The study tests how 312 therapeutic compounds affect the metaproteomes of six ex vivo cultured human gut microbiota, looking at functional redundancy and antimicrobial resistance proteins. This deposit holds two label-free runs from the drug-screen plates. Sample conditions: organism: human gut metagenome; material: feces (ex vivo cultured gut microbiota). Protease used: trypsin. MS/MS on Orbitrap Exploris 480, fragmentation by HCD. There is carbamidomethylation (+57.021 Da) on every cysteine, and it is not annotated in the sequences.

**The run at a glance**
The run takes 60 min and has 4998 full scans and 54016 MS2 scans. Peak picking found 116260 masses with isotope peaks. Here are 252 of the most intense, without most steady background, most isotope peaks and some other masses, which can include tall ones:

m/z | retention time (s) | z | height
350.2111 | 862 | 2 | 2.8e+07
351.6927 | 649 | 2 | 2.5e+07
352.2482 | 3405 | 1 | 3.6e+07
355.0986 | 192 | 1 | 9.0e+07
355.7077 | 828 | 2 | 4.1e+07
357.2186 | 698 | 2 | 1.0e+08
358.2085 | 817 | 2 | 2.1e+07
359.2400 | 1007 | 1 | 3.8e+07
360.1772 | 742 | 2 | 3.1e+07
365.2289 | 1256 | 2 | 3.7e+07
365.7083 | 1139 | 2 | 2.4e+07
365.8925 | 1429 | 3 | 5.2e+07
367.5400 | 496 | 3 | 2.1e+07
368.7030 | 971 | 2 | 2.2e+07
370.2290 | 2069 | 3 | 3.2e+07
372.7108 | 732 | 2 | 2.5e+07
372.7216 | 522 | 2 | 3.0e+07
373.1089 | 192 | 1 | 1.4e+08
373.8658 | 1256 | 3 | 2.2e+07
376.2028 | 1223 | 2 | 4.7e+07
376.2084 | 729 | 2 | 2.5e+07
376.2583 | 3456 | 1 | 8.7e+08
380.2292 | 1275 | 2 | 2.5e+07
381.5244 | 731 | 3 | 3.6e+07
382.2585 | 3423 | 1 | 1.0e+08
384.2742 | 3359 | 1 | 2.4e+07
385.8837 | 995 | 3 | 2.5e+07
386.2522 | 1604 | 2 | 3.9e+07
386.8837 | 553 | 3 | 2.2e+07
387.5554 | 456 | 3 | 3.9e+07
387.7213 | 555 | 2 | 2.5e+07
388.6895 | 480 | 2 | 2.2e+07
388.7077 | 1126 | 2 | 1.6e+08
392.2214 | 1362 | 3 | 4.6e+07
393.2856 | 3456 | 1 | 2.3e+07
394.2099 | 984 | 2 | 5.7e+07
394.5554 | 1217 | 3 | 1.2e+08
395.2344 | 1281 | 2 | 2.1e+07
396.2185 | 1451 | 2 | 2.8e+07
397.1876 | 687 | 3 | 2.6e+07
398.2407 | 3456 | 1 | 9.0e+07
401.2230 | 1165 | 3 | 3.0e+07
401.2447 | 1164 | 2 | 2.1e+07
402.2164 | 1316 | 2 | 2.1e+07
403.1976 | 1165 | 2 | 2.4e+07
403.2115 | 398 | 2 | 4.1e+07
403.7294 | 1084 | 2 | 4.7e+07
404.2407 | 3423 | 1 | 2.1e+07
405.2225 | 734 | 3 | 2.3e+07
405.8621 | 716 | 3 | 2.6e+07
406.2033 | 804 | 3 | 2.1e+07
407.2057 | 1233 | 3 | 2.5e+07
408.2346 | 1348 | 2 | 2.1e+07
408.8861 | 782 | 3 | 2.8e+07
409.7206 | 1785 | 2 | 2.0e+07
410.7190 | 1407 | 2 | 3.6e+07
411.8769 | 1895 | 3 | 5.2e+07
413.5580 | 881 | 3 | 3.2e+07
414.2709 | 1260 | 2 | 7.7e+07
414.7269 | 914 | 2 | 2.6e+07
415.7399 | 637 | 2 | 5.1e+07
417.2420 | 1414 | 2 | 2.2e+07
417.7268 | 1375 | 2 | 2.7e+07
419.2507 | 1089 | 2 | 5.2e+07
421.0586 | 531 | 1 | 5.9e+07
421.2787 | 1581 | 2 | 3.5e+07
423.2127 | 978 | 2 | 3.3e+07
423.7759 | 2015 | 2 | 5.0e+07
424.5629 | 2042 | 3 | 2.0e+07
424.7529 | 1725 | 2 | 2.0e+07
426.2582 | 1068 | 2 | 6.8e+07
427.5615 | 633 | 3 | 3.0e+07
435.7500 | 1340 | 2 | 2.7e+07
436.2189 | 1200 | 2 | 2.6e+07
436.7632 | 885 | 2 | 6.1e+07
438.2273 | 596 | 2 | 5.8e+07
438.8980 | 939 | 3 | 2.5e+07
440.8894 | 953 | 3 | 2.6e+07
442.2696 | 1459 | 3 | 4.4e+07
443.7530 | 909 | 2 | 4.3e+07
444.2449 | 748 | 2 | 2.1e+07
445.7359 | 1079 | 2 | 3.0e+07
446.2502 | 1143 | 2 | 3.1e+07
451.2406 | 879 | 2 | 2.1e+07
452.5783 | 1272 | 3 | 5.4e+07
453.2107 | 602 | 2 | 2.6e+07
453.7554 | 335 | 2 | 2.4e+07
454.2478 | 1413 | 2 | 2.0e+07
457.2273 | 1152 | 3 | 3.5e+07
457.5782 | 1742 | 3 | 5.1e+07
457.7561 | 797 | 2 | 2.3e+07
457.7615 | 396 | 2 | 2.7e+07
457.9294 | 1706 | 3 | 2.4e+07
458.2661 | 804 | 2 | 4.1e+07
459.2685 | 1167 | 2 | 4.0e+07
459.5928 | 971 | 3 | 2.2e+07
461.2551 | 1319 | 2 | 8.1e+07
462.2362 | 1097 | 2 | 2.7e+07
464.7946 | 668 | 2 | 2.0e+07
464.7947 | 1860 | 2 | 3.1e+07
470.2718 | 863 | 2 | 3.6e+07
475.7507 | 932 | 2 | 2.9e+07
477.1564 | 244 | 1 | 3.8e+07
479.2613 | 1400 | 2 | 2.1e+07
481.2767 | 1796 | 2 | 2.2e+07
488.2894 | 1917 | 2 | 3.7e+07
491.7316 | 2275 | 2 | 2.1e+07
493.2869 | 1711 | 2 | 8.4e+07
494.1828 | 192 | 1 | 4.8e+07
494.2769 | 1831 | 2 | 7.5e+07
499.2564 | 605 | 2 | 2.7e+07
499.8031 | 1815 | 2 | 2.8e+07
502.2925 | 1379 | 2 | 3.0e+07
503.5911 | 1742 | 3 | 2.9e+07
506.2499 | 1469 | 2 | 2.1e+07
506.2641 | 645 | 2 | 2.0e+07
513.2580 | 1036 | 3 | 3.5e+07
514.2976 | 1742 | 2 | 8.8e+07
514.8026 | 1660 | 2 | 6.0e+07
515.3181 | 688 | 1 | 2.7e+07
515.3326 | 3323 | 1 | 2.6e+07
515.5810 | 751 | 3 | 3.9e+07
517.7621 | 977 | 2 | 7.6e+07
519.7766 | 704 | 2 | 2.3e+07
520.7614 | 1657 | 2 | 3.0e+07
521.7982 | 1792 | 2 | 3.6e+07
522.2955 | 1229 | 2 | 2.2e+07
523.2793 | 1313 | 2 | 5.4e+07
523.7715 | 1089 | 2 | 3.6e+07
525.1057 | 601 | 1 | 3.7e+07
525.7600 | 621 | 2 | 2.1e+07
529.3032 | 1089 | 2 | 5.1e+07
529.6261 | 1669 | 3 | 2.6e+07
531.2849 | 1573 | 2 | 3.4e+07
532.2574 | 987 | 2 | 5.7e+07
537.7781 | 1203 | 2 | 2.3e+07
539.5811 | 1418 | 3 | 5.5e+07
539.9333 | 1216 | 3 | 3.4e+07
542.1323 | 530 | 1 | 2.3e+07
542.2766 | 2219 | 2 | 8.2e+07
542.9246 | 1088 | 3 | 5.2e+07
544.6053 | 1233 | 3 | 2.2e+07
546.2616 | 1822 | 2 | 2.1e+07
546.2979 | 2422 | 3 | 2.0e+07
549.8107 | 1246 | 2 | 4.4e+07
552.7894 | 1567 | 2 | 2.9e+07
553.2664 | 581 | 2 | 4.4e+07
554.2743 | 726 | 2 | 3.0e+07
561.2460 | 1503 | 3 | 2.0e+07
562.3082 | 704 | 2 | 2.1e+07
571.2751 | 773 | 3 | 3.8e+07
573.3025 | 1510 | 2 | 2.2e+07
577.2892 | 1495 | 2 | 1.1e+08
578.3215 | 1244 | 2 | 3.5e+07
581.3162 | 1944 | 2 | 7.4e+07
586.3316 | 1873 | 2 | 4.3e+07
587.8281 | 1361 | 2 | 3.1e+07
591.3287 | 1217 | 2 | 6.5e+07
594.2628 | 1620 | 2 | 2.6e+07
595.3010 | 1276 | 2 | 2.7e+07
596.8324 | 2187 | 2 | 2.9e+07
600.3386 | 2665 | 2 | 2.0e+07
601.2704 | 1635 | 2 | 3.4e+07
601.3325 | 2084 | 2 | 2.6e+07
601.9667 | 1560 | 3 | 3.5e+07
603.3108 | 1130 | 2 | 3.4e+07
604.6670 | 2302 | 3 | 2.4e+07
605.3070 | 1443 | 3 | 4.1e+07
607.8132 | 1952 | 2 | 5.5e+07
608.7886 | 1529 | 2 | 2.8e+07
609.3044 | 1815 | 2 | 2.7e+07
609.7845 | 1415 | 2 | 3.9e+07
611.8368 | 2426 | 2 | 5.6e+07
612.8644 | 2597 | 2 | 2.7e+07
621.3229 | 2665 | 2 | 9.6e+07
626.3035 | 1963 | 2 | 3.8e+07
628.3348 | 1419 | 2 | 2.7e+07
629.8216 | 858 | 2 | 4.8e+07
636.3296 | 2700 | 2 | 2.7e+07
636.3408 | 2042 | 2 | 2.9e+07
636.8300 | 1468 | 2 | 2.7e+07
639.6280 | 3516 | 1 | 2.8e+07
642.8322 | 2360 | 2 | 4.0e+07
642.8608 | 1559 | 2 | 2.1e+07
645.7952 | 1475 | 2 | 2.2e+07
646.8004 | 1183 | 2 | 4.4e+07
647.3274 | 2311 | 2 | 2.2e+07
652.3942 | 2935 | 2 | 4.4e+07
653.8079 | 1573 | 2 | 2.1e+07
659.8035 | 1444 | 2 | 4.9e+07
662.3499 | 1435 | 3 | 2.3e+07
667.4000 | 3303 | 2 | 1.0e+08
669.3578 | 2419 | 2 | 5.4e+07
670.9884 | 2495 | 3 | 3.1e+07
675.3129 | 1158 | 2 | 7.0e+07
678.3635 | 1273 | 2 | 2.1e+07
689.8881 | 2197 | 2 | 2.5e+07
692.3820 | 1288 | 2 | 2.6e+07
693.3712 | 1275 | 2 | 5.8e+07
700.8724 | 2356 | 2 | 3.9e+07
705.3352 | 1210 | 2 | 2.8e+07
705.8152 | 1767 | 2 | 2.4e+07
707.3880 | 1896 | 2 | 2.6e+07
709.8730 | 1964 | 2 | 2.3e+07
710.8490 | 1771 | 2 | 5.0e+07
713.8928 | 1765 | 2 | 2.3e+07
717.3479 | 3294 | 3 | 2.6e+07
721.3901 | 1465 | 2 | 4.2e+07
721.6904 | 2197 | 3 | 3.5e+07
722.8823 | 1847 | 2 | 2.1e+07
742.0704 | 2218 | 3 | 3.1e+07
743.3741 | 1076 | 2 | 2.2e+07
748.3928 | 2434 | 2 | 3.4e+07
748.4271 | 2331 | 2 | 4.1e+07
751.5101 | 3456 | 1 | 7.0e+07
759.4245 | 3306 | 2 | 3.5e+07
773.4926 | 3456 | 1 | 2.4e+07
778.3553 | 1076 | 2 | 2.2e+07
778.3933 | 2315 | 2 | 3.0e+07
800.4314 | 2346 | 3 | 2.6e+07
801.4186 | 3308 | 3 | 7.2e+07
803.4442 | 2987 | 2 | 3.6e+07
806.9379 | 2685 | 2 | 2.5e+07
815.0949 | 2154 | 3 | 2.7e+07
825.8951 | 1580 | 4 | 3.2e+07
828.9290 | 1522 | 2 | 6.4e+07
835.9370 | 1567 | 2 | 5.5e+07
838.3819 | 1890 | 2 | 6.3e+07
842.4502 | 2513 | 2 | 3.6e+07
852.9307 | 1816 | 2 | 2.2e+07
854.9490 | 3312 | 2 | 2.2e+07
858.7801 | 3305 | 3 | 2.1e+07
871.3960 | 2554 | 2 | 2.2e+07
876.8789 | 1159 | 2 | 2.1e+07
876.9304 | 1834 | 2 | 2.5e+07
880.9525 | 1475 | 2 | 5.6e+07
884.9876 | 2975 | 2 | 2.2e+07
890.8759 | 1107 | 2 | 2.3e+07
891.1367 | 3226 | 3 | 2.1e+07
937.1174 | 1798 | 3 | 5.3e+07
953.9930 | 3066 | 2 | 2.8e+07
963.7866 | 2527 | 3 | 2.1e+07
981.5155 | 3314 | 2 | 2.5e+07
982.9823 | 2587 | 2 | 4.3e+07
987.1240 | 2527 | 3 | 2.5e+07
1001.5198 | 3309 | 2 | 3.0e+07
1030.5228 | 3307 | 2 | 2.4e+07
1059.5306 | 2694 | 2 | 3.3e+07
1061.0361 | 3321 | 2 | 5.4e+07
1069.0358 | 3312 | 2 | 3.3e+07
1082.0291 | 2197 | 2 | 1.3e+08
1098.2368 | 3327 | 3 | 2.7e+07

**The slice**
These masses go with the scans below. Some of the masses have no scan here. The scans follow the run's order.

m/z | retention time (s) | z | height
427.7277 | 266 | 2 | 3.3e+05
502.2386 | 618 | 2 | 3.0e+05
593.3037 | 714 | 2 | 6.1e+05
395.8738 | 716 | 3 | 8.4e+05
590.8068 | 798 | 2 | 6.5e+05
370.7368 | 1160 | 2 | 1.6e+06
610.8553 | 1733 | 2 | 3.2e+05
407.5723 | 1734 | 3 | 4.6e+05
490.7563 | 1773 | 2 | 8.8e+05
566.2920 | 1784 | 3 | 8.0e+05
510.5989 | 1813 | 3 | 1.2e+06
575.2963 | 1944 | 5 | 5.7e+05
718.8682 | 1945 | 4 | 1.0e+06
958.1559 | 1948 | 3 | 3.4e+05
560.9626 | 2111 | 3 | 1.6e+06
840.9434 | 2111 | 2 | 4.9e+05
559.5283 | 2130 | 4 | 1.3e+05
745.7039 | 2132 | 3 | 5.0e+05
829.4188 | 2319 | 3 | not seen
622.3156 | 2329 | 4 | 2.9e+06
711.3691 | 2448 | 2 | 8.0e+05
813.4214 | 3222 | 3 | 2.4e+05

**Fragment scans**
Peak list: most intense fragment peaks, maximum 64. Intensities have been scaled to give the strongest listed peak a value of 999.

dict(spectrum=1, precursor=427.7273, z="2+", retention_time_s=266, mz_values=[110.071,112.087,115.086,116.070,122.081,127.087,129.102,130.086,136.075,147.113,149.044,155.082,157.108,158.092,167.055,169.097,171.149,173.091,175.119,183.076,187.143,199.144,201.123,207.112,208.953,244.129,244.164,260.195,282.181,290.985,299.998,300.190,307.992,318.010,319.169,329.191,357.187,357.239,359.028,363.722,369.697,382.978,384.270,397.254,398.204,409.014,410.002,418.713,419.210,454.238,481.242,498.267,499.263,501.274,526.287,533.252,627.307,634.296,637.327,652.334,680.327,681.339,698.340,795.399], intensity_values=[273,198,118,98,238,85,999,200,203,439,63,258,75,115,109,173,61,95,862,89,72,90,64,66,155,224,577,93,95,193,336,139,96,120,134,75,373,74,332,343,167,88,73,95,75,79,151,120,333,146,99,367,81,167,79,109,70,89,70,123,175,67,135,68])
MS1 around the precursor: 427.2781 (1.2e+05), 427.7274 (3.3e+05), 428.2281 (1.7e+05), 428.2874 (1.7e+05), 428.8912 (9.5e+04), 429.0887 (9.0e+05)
Sequences that fit: {"RAEPPER": "99%"}
Matched peaks:
* 175.119 = y1
* 498.267 = y4
* 627.307 = y5
* 698.340 = y6
* 357.187 = b3
* 454.238 = b4
* 680.327 = b6
* 157.108 = y1-H2O
* 158.092 = y1-NH3
* 481.242 = y4-NH3
* 329.191 = a3
* 652.334 = a6
* 419.210 = precursor-NH3^2
* 112.087 = R-NH3 immonium

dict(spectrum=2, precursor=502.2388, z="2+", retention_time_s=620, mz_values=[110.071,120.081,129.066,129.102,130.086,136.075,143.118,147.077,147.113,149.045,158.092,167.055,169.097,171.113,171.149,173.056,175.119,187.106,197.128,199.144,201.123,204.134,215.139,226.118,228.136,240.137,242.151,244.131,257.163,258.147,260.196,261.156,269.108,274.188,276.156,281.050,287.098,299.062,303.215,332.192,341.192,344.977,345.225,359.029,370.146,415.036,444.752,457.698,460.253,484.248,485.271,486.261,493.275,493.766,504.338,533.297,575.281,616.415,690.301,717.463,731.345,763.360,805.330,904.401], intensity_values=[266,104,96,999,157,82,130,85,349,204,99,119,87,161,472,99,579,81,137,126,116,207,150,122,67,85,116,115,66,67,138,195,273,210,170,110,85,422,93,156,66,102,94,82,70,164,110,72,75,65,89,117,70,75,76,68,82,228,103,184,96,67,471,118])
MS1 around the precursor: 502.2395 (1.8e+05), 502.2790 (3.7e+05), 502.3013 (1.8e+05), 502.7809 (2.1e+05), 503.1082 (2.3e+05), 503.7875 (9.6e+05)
Sequences that fit: {"VVDDDDAVR": "99%"}
Matched peaks:
* 175.119 = y1
* 274.188 = y2
* 345.225 = y3
* 460.253 = y4
* 575.281 = y5
* 690.301 = y6
* 805.330 = y7
* 904.401 = y8
* 199.144 = b2
* 158.092 = y1-NH3
* 257.163 = y2-NH3
* 171.149 = a2

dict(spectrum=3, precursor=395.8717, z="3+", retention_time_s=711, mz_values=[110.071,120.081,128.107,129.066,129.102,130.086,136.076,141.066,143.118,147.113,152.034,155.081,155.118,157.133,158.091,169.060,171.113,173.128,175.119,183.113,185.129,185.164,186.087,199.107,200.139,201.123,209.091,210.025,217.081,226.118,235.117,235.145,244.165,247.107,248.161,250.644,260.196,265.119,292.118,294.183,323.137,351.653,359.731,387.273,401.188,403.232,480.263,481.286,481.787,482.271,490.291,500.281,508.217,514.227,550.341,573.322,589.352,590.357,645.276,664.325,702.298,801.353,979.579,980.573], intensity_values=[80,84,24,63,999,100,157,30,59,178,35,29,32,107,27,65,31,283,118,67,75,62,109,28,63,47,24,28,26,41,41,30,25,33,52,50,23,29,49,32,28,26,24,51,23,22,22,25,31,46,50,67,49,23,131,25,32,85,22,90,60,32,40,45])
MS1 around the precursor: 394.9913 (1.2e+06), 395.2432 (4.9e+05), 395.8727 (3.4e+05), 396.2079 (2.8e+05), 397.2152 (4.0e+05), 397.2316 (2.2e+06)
Sequences that fit: {"TVALVGHGSCGK": "99%"}
Matched peaks:
* 147.113 = y1
* 508.217 = y5
* 645.276 = y6
* 702.298 = y7
* 351.653 = y7^2
* 401.188 = y8^2
* 201.123 = b2
* 129.102 = y1-H2O
* 130.086 = y1-NH3
* 183.113 = b2-H2O
* 173.128 = a2
* 244.165 = a3
* 110.071 = H immonium

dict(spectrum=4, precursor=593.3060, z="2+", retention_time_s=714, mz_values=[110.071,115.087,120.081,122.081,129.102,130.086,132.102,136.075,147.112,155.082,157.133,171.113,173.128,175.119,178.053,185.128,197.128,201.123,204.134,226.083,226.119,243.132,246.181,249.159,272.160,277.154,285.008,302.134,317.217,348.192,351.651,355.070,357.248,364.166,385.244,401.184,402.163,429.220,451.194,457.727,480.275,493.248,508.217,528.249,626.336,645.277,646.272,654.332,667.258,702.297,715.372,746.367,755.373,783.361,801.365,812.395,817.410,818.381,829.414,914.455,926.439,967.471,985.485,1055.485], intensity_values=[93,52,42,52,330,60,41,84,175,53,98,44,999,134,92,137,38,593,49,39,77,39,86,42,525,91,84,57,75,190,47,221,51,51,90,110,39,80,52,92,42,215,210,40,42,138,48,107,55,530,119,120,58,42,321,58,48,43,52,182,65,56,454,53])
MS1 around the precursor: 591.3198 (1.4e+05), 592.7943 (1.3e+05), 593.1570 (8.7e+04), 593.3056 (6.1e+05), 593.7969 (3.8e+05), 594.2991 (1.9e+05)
Same neutral mass as scan 3, at another charge and at about the same time. Shared peaks include that scan's b2, y1, y5, y6, y7, y7^2 and y8^2.
Sequences that fit: {"TVALVGHGSCGK": "99%"}
Matched peaks:
* 147.112 = y1
* 204.134 = y2
* 364.166 = y3
* 451.194 = y4
* 508.217 = y5
* 645.277 = y6
* 702.297 = y7
* 351.651 = y7^2
* 801.365 = y8
* 401.184 = y8^2
* 914.455 = y9
* 457.727 = y9^2
* 985.485 = y10
* 493.248 = y10^2
* 201.123 = b2
* 272.160 = b3
* 385.244 = b4
* 129.102 = y1-H2O
* 130.086 = y1-NH3
* 783.361 = y8-H2O
* 967.471 = y10-H2O
* 173.128 = a2
* 357.248 = a4
* 157.133 = int. AL-CO
* 171.113 = int. VA
* 185.128 = int. AL
* 110.071 = H immonium

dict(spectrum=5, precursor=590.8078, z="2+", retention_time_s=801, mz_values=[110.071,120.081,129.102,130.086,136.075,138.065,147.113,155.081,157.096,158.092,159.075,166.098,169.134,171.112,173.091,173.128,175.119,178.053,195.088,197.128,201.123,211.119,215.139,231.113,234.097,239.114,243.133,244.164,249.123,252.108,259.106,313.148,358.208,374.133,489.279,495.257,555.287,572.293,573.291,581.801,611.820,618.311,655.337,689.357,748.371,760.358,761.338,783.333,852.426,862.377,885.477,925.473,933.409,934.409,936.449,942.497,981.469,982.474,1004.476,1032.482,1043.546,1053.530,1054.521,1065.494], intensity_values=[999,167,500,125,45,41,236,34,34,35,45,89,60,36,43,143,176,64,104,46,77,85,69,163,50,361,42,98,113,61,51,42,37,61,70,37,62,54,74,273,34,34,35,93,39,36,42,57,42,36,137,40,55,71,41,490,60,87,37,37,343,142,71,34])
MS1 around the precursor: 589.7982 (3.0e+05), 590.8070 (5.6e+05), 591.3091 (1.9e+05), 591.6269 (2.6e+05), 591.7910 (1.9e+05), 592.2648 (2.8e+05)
Sequences that fit: {"HTGPVAESLNR": "99%"}
Matched peaks:
* 175.119 = y1
* 489.279 = y4
* 689.357 = y6
* 885.477 = y8
* 942.497 = y9
* 1043.546 = y10
* 239.114 = b2
* 158.092 = y1-NH3
* 925.473 = y9-NH3
* 211.119 = a2
* 581.801 = precursor-H2O^2
* 155.081 = int. GP
* 159.075 = int. TG
* 169.134 = int. PV-CO
* 171.112 = int. VA
* 173.128 = int. SL-CO
* 197.128 = int. PV
* 201.123 = int. SL
* 110.071 = H immonium

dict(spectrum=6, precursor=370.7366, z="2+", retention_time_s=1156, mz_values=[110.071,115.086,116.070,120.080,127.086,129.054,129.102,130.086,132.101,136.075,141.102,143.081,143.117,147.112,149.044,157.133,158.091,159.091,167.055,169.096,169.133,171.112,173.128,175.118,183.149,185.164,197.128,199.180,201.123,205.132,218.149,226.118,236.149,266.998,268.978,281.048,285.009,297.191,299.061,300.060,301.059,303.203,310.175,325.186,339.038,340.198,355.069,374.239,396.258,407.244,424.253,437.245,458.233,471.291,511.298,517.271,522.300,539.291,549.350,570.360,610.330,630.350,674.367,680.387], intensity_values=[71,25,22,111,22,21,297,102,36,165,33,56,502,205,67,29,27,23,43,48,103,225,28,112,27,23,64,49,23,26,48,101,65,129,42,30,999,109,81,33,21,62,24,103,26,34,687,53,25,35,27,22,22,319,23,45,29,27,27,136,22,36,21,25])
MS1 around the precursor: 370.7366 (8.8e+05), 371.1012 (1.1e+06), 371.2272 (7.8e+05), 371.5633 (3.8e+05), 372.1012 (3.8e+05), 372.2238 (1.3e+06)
Sequences that fit: {"GIVPAGVK": "80%"}
Matched peaks:
* 147.112 = y1
* 303.203 = y3
* 374.239 = y4
* 471.291 = y5
* 236.149 = y5^2
* 570.360 = y6
* 171.112 = b2
* 129.102 = y1-H2O
* 130.086 = y1-NH3
* 143.117 = a2
* 226.118 = int. PAG
* 325.186 = int. VPAG

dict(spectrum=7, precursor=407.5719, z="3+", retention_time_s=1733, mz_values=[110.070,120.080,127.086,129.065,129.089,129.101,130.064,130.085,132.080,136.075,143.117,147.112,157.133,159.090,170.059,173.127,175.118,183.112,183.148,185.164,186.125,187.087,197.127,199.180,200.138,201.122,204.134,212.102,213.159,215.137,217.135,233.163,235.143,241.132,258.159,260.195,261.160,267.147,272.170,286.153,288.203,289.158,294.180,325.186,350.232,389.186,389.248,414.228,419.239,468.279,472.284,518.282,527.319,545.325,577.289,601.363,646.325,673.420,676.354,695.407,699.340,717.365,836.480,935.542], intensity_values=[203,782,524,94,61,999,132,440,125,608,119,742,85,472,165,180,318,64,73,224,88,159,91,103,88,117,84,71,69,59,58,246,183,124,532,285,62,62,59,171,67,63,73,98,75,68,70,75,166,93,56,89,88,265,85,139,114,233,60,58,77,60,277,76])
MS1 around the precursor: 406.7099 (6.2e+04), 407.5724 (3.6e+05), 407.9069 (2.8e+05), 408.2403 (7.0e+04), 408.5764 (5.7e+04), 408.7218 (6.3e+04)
Sequences that fit: {"VWVYKGEVLK": "99%"}
Matched peaks:
* 147.112 = y1
* 260.195 = y2
* 545.325 = y5
* 673.420 = y6
* 836.480 = y7
* 935.542 = y8
* 468.279 = y8^2
* 286.153 = b2
* 129.101 = y1-H2O
* 130.085 = y1-NH3
* 527.319 = y5-H2O
* 258.159 = a2
* 414.228 = int. KGEV
* 136.075 = Y immonium
* 159.090 = W immonium

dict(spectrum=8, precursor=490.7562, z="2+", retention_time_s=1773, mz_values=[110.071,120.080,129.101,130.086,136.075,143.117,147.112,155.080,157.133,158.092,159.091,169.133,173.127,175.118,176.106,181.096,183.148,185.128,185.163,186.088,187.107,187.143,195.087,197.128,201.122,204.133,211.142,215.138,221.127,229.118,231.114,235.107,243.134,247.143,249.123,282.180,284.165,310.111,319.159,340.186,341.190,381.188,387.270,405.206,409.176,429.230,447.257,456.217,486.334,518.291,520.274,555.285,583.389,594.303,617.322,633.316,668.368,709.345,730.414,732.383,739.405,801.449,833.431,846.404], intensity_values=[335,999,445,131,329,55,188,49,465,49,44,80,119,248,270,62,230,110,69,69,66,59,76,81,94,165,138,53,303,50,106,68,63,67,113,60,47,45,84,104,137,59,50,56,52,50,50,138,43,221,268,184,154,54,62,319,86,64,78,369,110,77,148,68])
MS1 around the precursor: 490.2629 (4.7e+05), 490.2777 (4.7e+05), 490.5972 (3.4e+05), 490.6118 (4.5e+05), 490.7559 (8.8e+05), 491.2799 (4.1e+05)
Sequences that fit: {"FTVDLTER": "99%"}
Matched peaks:
* 175.118 = y1
* 405.206 = y3
* 518.291 = y4
* 633.316 = y5
* 732.383 = y6
* 833.431 = y7
* 249.123 = b2
* 158.092 = y1-NH3
* 231.114 = b2-H2O
* 221.127 = a2
* 429.230 = int. TVDL
* 120.080 = F immonium

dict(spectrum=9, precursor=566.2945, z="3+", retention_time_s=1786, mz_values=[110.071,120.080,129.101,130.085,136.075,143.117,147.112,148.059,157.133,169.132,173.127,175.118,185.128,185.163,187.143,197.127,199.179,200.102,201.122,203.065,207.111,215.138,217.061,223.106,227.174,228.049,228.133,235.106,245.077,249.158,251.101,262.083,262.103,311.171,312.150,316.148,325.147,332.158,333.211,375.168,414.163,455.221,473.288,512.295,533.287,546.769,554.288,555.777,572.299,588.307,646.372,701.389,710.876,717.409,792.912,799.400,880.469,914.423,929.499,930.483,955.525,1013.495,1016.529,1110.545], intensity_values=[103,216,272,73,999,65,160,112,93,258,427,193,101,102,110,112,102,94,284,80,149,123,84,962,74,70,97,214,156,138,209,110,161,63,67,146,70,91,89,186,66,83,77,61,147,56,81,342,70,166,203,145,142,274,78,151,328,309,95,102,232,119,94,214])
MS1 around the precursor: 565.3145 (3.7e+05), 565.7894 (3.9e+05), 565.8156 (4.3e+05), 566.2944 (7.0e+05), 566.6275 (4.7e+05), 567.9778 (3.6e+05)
Sequences that fit: {"M[Oxidation]NILVPVDGTEHSLR": "99%"}
Matched peaks:
* 175.118 = y1
* 512.295 = y4
* 799.400 = y7
* 914.423 = y8
* 1013.495 = y9
* 1110.545 = y10
* 555.777 = y10^2
* 262.083 = b2
* 375.168 = b3
* 546.769 = y10-H2O^2
* 311.171 = b3-CH4SO
* 312.150 = int. PVD
* 110.071 = H immonium

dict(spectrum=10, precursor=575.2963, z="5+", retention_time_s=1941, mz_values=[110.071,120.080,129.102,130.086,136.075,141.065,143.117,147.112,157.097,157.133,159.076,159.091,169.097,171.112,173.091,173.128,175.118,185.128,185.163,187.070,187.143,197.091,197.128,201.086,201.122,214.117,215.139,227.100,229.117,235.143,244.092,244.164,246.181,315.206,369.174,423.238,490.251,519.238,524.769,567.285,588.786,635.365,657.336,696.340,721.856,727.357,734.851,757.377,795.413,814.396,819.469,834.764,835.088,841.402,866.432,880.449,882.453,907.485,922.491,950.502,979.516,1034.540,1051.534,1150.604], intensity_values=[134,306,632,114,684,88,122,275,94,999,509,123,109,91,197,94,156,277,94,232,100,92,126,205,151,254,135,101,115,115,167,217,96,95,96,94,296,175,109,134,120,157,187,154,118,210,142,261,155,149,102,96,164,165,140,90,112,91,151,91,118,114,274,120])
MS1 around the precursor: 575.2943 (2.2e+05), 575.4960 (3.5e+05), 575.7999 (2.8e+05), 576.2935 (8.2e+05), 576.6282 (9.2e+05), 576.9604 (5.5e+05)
Sequences that fit: {"AIDAGVDAVHKVEVPESWKNPEADAPK": "90%"}
Matched peaks:
* 147.112 = y1
* 244.164 = y2
* 315.206 = y3
* 727.357 = y7
* 841.402 = y8
* 734.851 = y13^2
* 834.764 = y23^3
* 185.128 = b2
* 129.102 = y1-H2O
* 130.086 = y1-NH3
* 157.133 = a2
* 244.092 = int. DAG
* 110.071 = H immonium
* 159.091 = W immonium

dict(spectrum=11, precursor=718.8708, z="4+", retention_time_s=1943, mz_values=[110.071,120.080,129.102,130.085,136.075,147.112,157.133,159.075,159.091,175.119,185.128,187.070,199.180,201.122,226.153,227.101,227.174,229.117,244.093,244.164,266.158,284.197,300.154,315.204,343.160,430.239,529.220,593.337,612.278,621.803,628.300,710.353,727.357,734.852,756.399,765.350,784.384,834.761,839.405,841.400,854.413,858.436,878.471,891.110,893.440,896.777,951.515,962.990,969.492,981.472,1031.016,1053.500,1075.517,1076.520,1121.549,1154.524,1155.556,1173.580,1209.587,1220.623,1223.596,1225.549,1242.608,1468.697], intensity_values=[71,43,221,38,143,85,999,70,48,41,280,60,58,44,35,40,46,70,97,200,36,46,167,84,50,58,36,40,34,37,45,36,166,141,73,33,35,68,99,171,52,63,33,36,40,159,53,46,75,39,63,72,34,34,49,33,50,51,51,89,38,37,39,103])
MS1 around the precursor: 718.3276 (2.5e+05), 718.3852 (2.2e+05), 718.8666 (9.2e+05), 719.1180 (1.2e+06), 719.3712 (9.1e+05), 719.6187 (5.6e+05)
The same neutral mass as scan 10, at another charge and at about the same time. Recurring here: that scan's b2, y1, y2, y3, y7, y8, y13^2 and y23^3.
Sequences that fit: {"AIDAGVDAVHKVEVPESWKNPEADAPK": "99%"}
Matched peaks:
* 147.112 = y1
* 244.164 = y2
* 315.204 = y3
* 727.357 = y7
* 841.400 = y8
* 969.492 = y9
* 1242.608 = y11
* 621.803 = y11^2
* 1468.697 = y13
* 734.852 = y13^2
* 784.384 = y14^2
* 1031.016 = y18^2
* 1173.580 = y21^2
* 834.761 = y23^3
* 858.436 = y24^3
* 896.777 = y25^3
* 185.128 = b2
* 300.154 = b3
* 129.102 = y1-H2O
* 130.085 = y1-NH3
* 226.153 = y2-H2O
* 157.133 = a2
* 159.075 = int. DA-CO
* 187.070 = int. DA
* 201.122 = int. ID-CO
* 227.101 = int. PE
* 229.117 = int. ID
* 244.093 = int. DAG
* 266.158 = int. HK
* 343.160 = int. DAGV
* 110.071 = H immonium
* 159.091 = W immonium

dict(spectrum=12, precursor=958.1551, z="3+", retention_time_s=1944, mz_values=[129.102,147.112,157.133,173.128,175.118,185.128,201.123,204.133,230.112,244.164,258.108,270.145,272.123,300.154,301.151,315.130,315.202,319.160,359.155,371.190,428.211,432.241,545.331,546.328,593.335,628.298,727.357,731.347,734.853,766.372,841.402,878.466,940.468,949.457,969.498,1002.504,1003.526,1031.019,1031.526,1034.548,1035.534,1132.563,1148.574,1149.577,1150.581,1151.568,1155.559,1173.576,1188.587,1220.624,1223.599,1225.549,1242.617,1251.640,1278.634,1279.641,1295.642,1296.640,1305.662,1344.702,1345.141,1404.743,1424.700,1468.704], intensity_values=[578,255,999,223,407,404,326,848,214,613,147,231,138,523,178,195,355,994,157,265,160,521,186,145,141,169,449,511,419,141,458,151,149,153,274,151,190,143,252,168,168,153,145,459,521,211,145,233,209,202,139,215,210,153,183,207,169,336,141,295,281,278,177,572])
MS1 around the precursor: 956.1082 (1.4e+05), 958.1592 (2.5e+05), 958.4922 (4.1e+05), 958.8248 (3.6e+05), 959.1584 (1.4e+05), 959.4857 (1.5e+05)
The same neutral mass as scan 10, in a different charge state and at about the same time. Recurring here: scan 10's b2, y1, y2, y3, y7, y8 and y13^2.
Sequences that fit: {"AIDAGVDAVHKVEVPESWKNPEADAPK": "99%"}
Matched peaks:
* 147.112 = y1
* 244.164 = y2
* 315.202 = y3
* 727.357 = y7
* 841.402 = y8
* 969.498 = y9
* 1155.559 = y10
* 1242.617 = y11
* 1468.704 = y13
* 734.853 = y13^2
* 1031.019 = y18^2
* 1173.576 = y21^2
* 1251.640 = y23^2
* 185.128 = b2
* 300.154 = b3
* 371.190 = b4
* 428.211 = b5
* 949.457 = b10
* 1305.662 = b13
* 1404.743 = b14
* 1279.641 = b24^2
* 129.102 = y1-H2O
* 1278.634 = y24-NH3^2
* 157.133 = a2
* 258.108 = int. ADA
* 272.123 = int. GVD
* 1031.526 = y18^2+i

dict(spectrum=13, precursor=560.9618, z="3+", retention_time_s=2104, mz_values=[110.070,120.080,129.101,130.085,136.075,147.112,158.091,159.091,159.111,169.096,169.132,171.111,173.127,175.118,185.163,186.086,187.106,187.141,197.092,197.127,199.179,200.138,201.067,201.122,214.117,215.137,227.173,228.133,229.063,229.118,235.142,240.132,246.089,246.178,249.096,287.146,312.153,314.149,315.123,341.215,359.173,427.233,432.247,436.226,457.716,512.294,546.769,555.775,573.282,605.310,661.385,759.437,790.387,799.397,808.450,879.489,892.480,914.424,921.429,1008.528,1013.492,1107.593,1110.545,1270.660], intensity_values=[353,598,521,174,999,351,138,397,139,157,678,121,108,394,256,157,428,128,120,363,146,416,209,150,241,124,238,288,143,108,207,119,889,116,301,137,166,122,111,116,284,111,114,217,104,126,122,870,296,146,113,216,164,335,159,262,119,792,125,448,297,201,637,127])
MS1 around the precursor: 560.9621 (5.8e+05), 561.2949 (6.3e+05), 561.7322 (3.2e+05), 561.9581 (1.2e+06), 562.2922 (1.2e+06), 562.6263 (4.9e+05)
Against scan 9, the neutral mass is about 16.00 Da lighter. The peaks in common include that scan's y1, y4, y7, y8, y9, y10 and y10^2. Shifted by that mass: that scan's b2 to 246.089, b3 to 359.173.
Sequences that fit: {"MNILVPVDGTEHSLR": "99%"}
Matched peaks:
* 175.118 = y1
* 512.294 = y4
* 799.397 = y7
* 914.424 = y8
* 457.716 = y8^2
* 1013.492 = y9
* 1110.545 = y10
* 555.775 = y10^2
* 605.310 = y11^2
* 246.089 = b2
* 359.173 = b3
* 158.091 = y1-NH3
* 546.769 = y10-H2O^2
* 229.063 = b2-NH3
* 312.153 = int. PVD
* 341.215 = int. NIL
* 110.070 = H immonium
Likely co-fragmented peptide: VNAEYVEAFTKGEVK, charge 3, m/z 561.96; its peaks: y1 147.112, b2 214.117, y2 246.178, y6 661.385, y7 808.450, y8 879.489, y9 1008.528, y10 1107.593, y11 1270.660

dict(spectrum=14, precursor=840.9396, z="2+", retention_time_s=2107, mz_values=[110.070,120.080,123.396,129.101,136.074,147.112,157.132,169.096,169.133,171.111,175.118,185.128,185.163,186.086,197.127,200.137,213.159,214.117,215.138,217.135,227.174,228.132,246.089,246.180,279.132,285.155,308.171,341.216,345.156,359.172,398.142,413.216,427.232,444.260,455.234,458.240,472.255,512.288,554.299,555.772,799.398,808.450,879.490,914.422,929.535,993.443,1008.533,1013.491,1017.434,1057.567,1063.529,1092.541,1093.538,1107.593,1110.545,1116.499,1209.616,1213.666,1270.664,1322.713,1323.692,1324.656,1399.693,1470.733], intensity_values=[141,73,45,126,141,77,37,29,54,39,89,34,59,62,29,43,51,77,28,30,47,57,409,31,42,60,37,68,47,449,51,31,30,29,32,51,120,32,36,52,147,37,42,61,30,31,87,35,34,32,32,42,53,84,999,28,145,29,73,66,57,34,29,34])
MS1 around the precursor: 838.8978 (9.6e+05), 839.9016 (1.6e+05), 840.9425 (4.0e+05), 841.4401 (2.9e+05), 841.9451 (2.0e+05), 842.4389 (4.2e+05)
Same neutral mass as scan 13, in a different charge state and at about the same time. Shared peaks include scan 13's b3, y1, y4, y7, y8, y9, y10 and y10^2.
Sequences that fit: {"MNILVPVDGTEHSLR": "99%"}
Matched peaks:
* 175.118 = y1
* 512.288 = y4
* 799.398 = y7
* 914.422 = y8
* 1013.491 = y9
* 1110.545 = y10
* 555.772 = y10^2
* 1209.616 = y11
* 1322.713 = y12
* 246.089 = b2
* 359.172 = b3
* 472.255 = b4
* 1092.541 = y10-H2O
* 455.234 = b4-NH3
* 554.299 = b5-NH3
* 444.260 = a4
* 169.133 = int. VP-CO
* 185.163 = int. LV-CO
* 197.127 = int. VP
* 200.137 = int. NI-CO
* 213.159 = int. LV
* 227.174 = int. IL
* 228.132 = int. NI
* 341.216 = int. NIL
* 110.070 = H immonium
* 1093.538 = y10-H2O+i

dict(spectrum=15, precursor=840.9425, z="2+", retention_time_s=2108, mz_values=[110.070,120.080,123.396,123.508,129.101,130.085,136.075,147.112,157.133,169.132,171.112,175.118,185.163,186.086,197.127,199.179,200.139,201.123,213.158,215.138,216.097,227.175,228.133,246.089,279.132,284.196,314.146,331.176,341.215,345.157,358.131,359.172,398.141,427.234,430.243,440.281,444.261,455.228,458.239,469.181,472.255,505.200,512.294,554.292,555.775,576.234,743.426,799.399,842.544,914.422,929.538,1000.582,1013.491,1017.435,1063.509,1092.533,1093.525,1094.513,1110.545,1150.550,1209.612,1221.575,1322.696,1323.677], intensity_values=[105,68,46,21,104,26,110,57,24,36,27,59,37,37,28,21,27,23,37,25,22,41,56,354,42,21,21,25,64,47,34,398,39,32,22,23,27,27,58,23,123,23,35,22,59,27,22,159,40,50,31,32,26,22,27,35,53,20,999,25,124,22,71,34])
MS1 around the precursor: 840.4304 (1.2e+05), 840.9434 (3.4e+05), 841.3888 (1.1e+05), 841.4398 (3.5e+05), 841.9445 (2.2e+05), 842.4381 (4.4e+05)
Same precursor as scan 14 and at about the same time. The peaks in common include that scan's y4, y7, y8, y9, y10, y10^2, y11 and y12.
Sequences that fit: {"MNILVPVDGTEHSLR": "99%"}
Matched peaks:
* 175.118 = y1
* 512.294 = y4
* 799.399 = y7
* 914.422 = y8
* 1013.491 = y9
* 1110.545 = y10
* 555.775 = y10^2
* 1209.612 = y11
* 1322.696 = y12
* 246.089 = b2
* 359.172 = b3
* 472.255 = b4
* 1092.533 = y10-H2O
* 1093.525 = y10-NH3
* 455.228 = b4-NH3
* 554.292 = b5-NH3
* 331.176 = a3
* 444.261 = a4
* 169.132 = int. VP-CO
* 185.163 = int. LV-CO
* 197.127 = int. VP
* 199.179 = int. IL-CO
* 200.139 = int. NI-CO
* 201.123 = int. SL
* 213.158 = int. LV
* 227.175 = int. IL
* 228.133 = int. NI
* 341.215 = int. NIL
* 440.281 = int. NILV
* 110.070 = H immonium

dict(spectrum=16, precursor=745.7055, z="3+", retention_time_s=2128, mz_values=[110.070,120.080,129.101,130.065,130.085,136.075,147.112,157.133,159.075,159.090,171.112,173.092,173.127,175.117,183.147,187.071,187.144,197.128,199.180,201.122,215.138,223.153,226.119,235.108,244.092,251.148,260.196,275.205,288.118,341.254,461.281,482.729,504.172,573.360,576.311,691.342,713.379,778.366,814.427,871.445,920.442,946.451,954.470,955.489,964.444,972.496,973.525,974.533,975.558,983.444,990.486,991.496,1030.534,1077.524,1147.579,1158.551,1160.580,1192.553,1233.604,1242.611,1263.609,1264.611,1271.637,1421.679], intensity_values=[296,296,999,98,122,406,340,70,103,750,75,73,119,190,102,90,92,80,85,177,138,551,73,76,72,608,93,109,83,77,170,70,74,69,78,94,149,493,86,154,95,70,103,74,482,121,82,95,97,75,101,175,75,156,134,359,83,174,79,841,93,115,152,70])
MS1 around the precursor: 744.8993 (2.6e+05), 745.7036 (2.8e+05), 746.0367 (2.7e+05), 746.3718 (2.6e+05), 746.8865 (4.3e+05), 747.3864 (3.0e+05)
Sequences that fit: {"KLVDAGETGTADLWSDDWKK": "99%"}
Matched peaks:
* 147.112 = y1
* 275.205 = y2
* 461.281 = y3
* 576.311 = y4
* 691.342 = y5
* 778.366 = y6
* 964.444 = y7
* 482.729 = y7^2
* 1077.524 = y8
* 1192.553 = y9
* 1263.609 = y10
* 1421.679 = y12
* 341.254 = b3
* 713.379 = b7
* 814.427 = b8
* 871.445 = b9
* 972.496 = b10
* 1158.551 = b12
* 1271.637 = b13
* 129.101 = y1-H2O
* 130.085 = y1-NH3
* 946.451 = y7-H2O
* 954.470 = b10-H2O
* 244.092 = int. DAG
* 288.118 = int. GET
* 504.172 = int. WSDD
* 159.090 = W immonium
* 1264.611 = y10+i

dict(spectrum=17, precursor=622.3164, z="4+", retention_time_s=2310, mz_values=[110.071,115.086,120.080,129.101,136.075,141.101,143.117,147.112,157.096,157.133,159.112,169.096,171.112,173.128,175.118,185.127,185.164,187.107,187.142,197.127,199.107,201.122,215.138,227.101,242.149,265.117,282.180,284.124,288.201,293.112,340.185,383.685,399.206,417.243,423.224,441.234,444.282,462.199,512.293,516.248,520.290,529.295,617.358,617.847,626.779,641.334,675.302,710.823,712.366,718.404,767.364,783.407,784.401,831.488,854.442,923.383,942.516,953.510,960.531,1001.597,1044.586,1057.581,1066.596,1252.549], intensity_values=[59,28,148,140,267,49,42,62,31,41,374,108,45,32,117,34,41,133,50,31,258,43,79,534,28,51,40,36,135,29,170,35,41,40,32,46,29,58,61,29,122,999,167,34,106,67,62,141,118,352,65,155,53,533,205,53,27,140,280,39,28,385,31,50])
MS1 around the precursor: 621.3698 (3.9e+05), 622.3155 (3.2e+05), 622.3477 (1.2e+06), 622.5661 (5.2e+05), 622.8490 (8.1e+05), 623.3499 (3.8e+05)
Sequences that fit: {"YEAHHGVEITDPAIVAAAELSHR": "99%"}
Matched peaks:
* 175.118 = y1
* 399.206 = y3
* 512.293 = y4
* 641.334 = y5
* 712.366 = y6
* 783.407 = y7
* 854.442 = y8
* 953.510 = y9
* 1066.596 = y10
* 617.847 = y12^2
* 293.112 = b2
* 923.383 = b8
* 462.199 = b8^2
* 1252.549 = b11
* 626.779 = b11^2
* 675.302 = b12^2
* 710.823 = b13^2
* 767.364 = b14^2
* 265.117 = a2
* 242.149 = int. VAA
* 282.180 = int. PAI
* 284.124 = int. DPA
* 110.071 = H immonium
* 136.075 = Y immonium
Likely co-fragmented peptide: SVPELTSLEIR, charge 2, m/z 622.35; its peaks: b2 187.107, y2 288.201, y3 417.243, y5 617.358, y6 718.404, y7 831.488, y8 960.531, y9 1057.581

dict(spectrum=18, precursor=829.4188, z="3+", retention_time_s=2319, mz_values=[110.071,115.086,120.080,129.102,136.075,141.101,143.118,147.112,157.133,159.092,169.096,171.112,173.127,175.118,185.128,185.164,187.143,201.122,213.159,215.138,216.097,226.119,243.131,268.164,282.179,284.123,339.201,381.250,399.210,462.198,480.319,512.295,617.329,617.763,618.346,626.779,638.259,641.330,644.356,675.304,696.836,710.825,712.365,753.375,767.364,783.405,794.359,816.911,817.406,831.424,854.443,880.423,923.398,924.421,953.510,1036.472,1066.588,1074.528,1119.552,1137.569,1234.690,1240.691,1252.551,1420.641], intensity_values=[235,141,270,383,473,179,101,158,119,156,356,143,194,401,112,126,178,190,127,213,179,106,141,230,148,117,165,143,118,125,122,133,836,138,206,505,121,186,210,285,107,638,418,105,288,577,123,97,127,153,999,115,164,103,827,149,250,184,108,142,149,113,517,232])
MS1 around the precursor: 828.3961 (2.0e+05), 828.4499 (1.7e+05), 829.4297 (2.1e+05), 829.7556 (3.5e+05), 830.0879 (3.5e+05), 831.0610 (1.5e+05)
The same neutral mass as scan 17, at another charge and at about the same time. Recurring here: scan 17's y3, y4, y5, y6, y7, y8, y9 and y10.
Sequences that fit: {"YEAHHGVEITDPAIVAAAELSHR": "99%"}
Matched peaks:
* 175.118 = y1
* 399.210 = y3
* 512.295 = y4
* 641.330 = y5
* 712.365 = y6
* 783.405 = y7
* 854.443 = y8
* 953.510 = y9
* 1066.588 = y10
* 1234.690 = y12
* 638.259 = b5
* 794.359 = b7
* 923.398 = b8
* 462.198 = b8^2
* 1036.472 = b9
* 1252.551 = b11
* 626.779 = b11^2
* 675.304 = b12^2
* 1420.641 = b13
* 710.825 = b13^2
* 767.364 = b14^2
* 816.911 = b15^2
* 617.763 = b11-H2O^2
* 141.101 = int. PA-CO
* 143.118 = int. VA-CO
* 157.133 = int. AI-CO
* 169.096 = int. PA
* 171.112 = int. VA
* 173.127 = int. LS-CO
* 185.128 = int. AI
* 185.164 = int. IV-CO
* 187.143 = int. IT-CO
* 201.122 = int. LS
* 213.159 = int. IV
* 215.138 = int. IT
* 243.131 = int. EI
* 282.179 = int. PAI
* 284.123 = int. DPA
* 381.250 = int. PAIV
* 110.071 = H immonium
* 136.075 = Y immonium
* 817.406 = b15^2+i

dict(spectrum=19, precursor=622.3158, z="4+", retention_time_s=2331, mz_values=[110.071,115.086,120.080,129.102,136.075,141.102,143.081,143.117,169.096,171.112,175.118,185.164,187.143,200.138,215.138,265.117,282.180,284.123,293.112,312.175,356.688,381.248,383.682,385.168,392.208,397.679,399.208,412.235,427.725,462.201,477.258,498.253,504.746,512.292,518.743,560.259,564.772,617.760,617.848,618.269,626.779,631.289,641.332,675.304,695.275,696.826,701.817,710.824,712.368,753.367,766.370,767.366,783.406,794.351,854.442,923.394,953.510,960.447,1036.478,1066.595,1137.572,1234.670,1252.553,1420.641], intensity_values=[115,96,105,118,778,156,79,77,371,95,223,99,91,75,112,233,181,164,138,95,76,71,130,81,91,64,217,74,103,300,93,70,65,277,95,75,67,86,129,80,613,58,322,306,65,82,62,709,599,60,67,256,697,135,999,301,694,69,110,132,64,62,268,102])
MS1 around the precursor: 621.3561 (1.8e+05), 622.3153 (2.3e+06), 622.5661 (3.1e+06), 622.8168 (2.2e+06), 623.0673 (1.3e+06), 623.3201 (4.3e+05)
Same neutral mass as scan 18, in a different charge state and at about the same time. The peaks in common include scan 18's y3, y4, y5, y6, y7, y8, y9 and y10.
Sequences that fit: {"YEAHHGVEITDPAIVAAAELSHR": "99%"}
Matched peaks:
* 175.118 = y1
* 312.175 = y2
* 399.208 = y3
* 512.292 = y4
* 641.332 = y5
* 712.368 = y6
* 356.688 = y6^2
* 783.406 = y7
* 392.208 = y7^2
* 854.442 = y8
* 427.725 = y8^2
* 953.510 = y9
* 477.258 = y9^2
* 1066.595 = y10
* 617.848 = y12^2
* 412.235 = y12^3
* 293.112 = b2
* 794.351 = b7
* 397.679 = b7^2
* 923.394 = b8
* 462.201 = b8^2
* 1036.478 = b9
* 518.743 = b9^2
* 1252.553 = b11
* 626.779 = b11^2
* 675.304 = b12^2
* 1420.641 = b13
* 710.824 = b13^2
* 767.366 = b14^2
* 560.259 = b10-H2O^2
* 701.817 = b13-H2O^2
* 265.117 = a2
* 115.086 = int. AA-CO
* 141.102 = int. PA-CO
* 143.081 = int. AA
* 143.117 = int. VA-CO
* 169.096 = int. PA
* 171.112 = int. VA
* 187.143 = int. IT-CO
* 215.138 = int. IT
* 282.180 = int. PAI
* 284.123 = int. DPA
* 381.248 = int. PAIV
* 385.168 = int. TDPA
* 110.071 = H immonium
* 136.075 = Y immonium

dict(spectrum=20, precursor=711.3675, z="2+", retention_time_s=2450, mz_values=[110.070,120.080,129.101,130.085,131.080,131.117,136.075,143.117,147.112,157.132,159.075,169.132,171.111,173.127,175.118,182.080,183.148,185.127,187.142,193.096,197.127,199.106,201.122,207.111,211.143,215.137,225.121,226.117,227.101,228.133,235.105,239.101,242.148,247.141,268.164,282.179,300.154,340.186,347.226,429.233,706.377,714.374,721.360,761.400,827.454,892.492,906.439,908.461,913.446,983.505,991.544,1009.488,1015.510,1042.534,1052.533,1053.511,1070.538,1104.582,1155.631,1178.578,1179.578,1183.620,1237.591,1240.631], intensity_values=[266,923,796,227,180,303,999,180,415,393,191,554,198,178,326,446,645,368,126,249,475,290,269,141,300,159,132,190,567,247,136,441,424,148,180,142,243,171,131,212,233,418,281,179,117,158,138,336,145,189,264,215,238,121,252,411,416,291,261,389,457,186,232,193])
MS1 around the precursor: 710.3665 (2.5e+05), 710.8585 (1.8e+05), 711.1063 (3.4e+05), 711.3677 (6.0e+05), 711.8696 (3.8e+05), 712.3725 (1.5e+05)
Sequences that fit: no confident match

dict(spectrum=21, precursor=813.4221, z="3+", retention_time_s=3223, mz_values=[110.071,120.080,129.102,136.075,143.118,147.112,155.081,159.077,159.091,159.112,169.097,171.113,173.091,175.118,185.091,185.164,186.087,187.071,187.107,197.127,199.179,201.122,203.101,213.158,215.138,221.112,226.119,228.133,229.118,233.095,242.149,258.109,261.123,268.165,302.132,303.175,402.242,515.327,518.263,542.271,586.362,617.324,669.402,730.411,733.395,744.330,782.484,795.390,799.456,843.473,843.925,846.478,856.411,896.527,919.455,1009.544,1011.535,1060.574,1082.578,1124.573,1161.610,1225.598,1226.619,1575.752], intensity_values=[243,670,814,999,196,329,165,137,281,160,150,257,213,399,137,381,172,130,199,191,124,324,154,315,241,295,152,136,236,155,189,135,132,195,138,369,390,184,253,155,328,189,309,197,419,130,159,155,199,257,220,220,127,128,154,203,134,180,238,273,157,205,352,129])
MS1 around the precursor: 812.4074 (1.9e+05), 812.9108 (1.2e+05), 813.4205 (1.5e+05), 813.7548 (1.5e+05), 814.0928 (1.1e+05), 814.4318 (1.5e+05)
Sequences that fit: {"ATLSAIKNPDAMTDYLM[Oxidation]AIVGAR": "99%"}
Matched peaks:
* 175.118 = y1
* 303.175 = y3
* 402.242 = y4
* 515.327 = y5
* 586.362 = y6
* 733.395 = y7
* 846.478 = y8
* 1009.544 = y9
* 1124.573 = y10
* 1225.598 = y11
* 173.091 = b2
* 799.456 = b8
* 896.527 = b9
* 1011.535 = b10
* 1082.578 = b11
* 669.402 = y7-CH4SO
* 782.484 = y8-CH4SO
* 1060.574 = y10-CH4SO
* 1161.610 = y11-CH4SO
* 155.081 = b2-H2O
* 268.165 = b3-H2O
* 228.133 = int. VGA
* 136.075 = Y immonium

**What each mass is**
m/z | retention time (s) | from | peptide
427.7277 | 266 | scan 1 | RAEPPER
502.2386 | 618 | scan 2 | VVDDDDAVR
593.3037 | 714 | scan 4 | TVALVGHGSCGK
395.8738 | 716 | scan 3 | TVALVGHGSCGK
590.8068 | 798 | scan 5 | HTGPVAESLNR
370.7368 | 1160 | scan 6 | GIVPAGVK (uncertain)
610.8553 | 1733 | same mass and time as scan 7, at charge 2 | VWVYKGEVLK
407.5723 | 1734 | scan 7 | VWVYKGEVLK
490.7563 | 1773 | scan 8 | FTVDLTER
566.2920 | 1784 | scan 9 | M[Oxidation]NILVPVDGTEHSLR
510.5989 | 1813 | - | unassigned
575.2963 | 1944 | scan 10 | AIDAGVDAVHKVEVPESWKNPEADAPK
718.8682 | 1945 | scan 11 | AIDAGVDAVHKVEVPESWKNPEADAPK
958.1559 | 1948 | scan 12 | AIDAGVDAVHKVEVPESWKNPEADAPK
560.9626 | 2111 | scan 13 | MNILVPVDGTEHSLR
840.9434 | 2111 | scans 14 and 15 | MNILVPVDGTEHSLR
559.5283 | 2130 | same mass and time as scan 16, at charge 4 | KLVDAGETGTADLWSDDWKK
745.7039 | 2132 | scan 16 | KLVDAGETGTADLWSDDWKK
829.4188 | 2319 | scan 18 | YEAHHGVEITDPAIVAAAELSHR
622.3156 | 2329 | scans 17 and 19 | YEAHHGVEITDPAIVAAAELSHR
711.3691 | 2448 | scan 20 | unassigned
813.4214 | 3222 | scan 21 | ATLSAIKNPDAMTDYLM[Oxidation]AIVGAR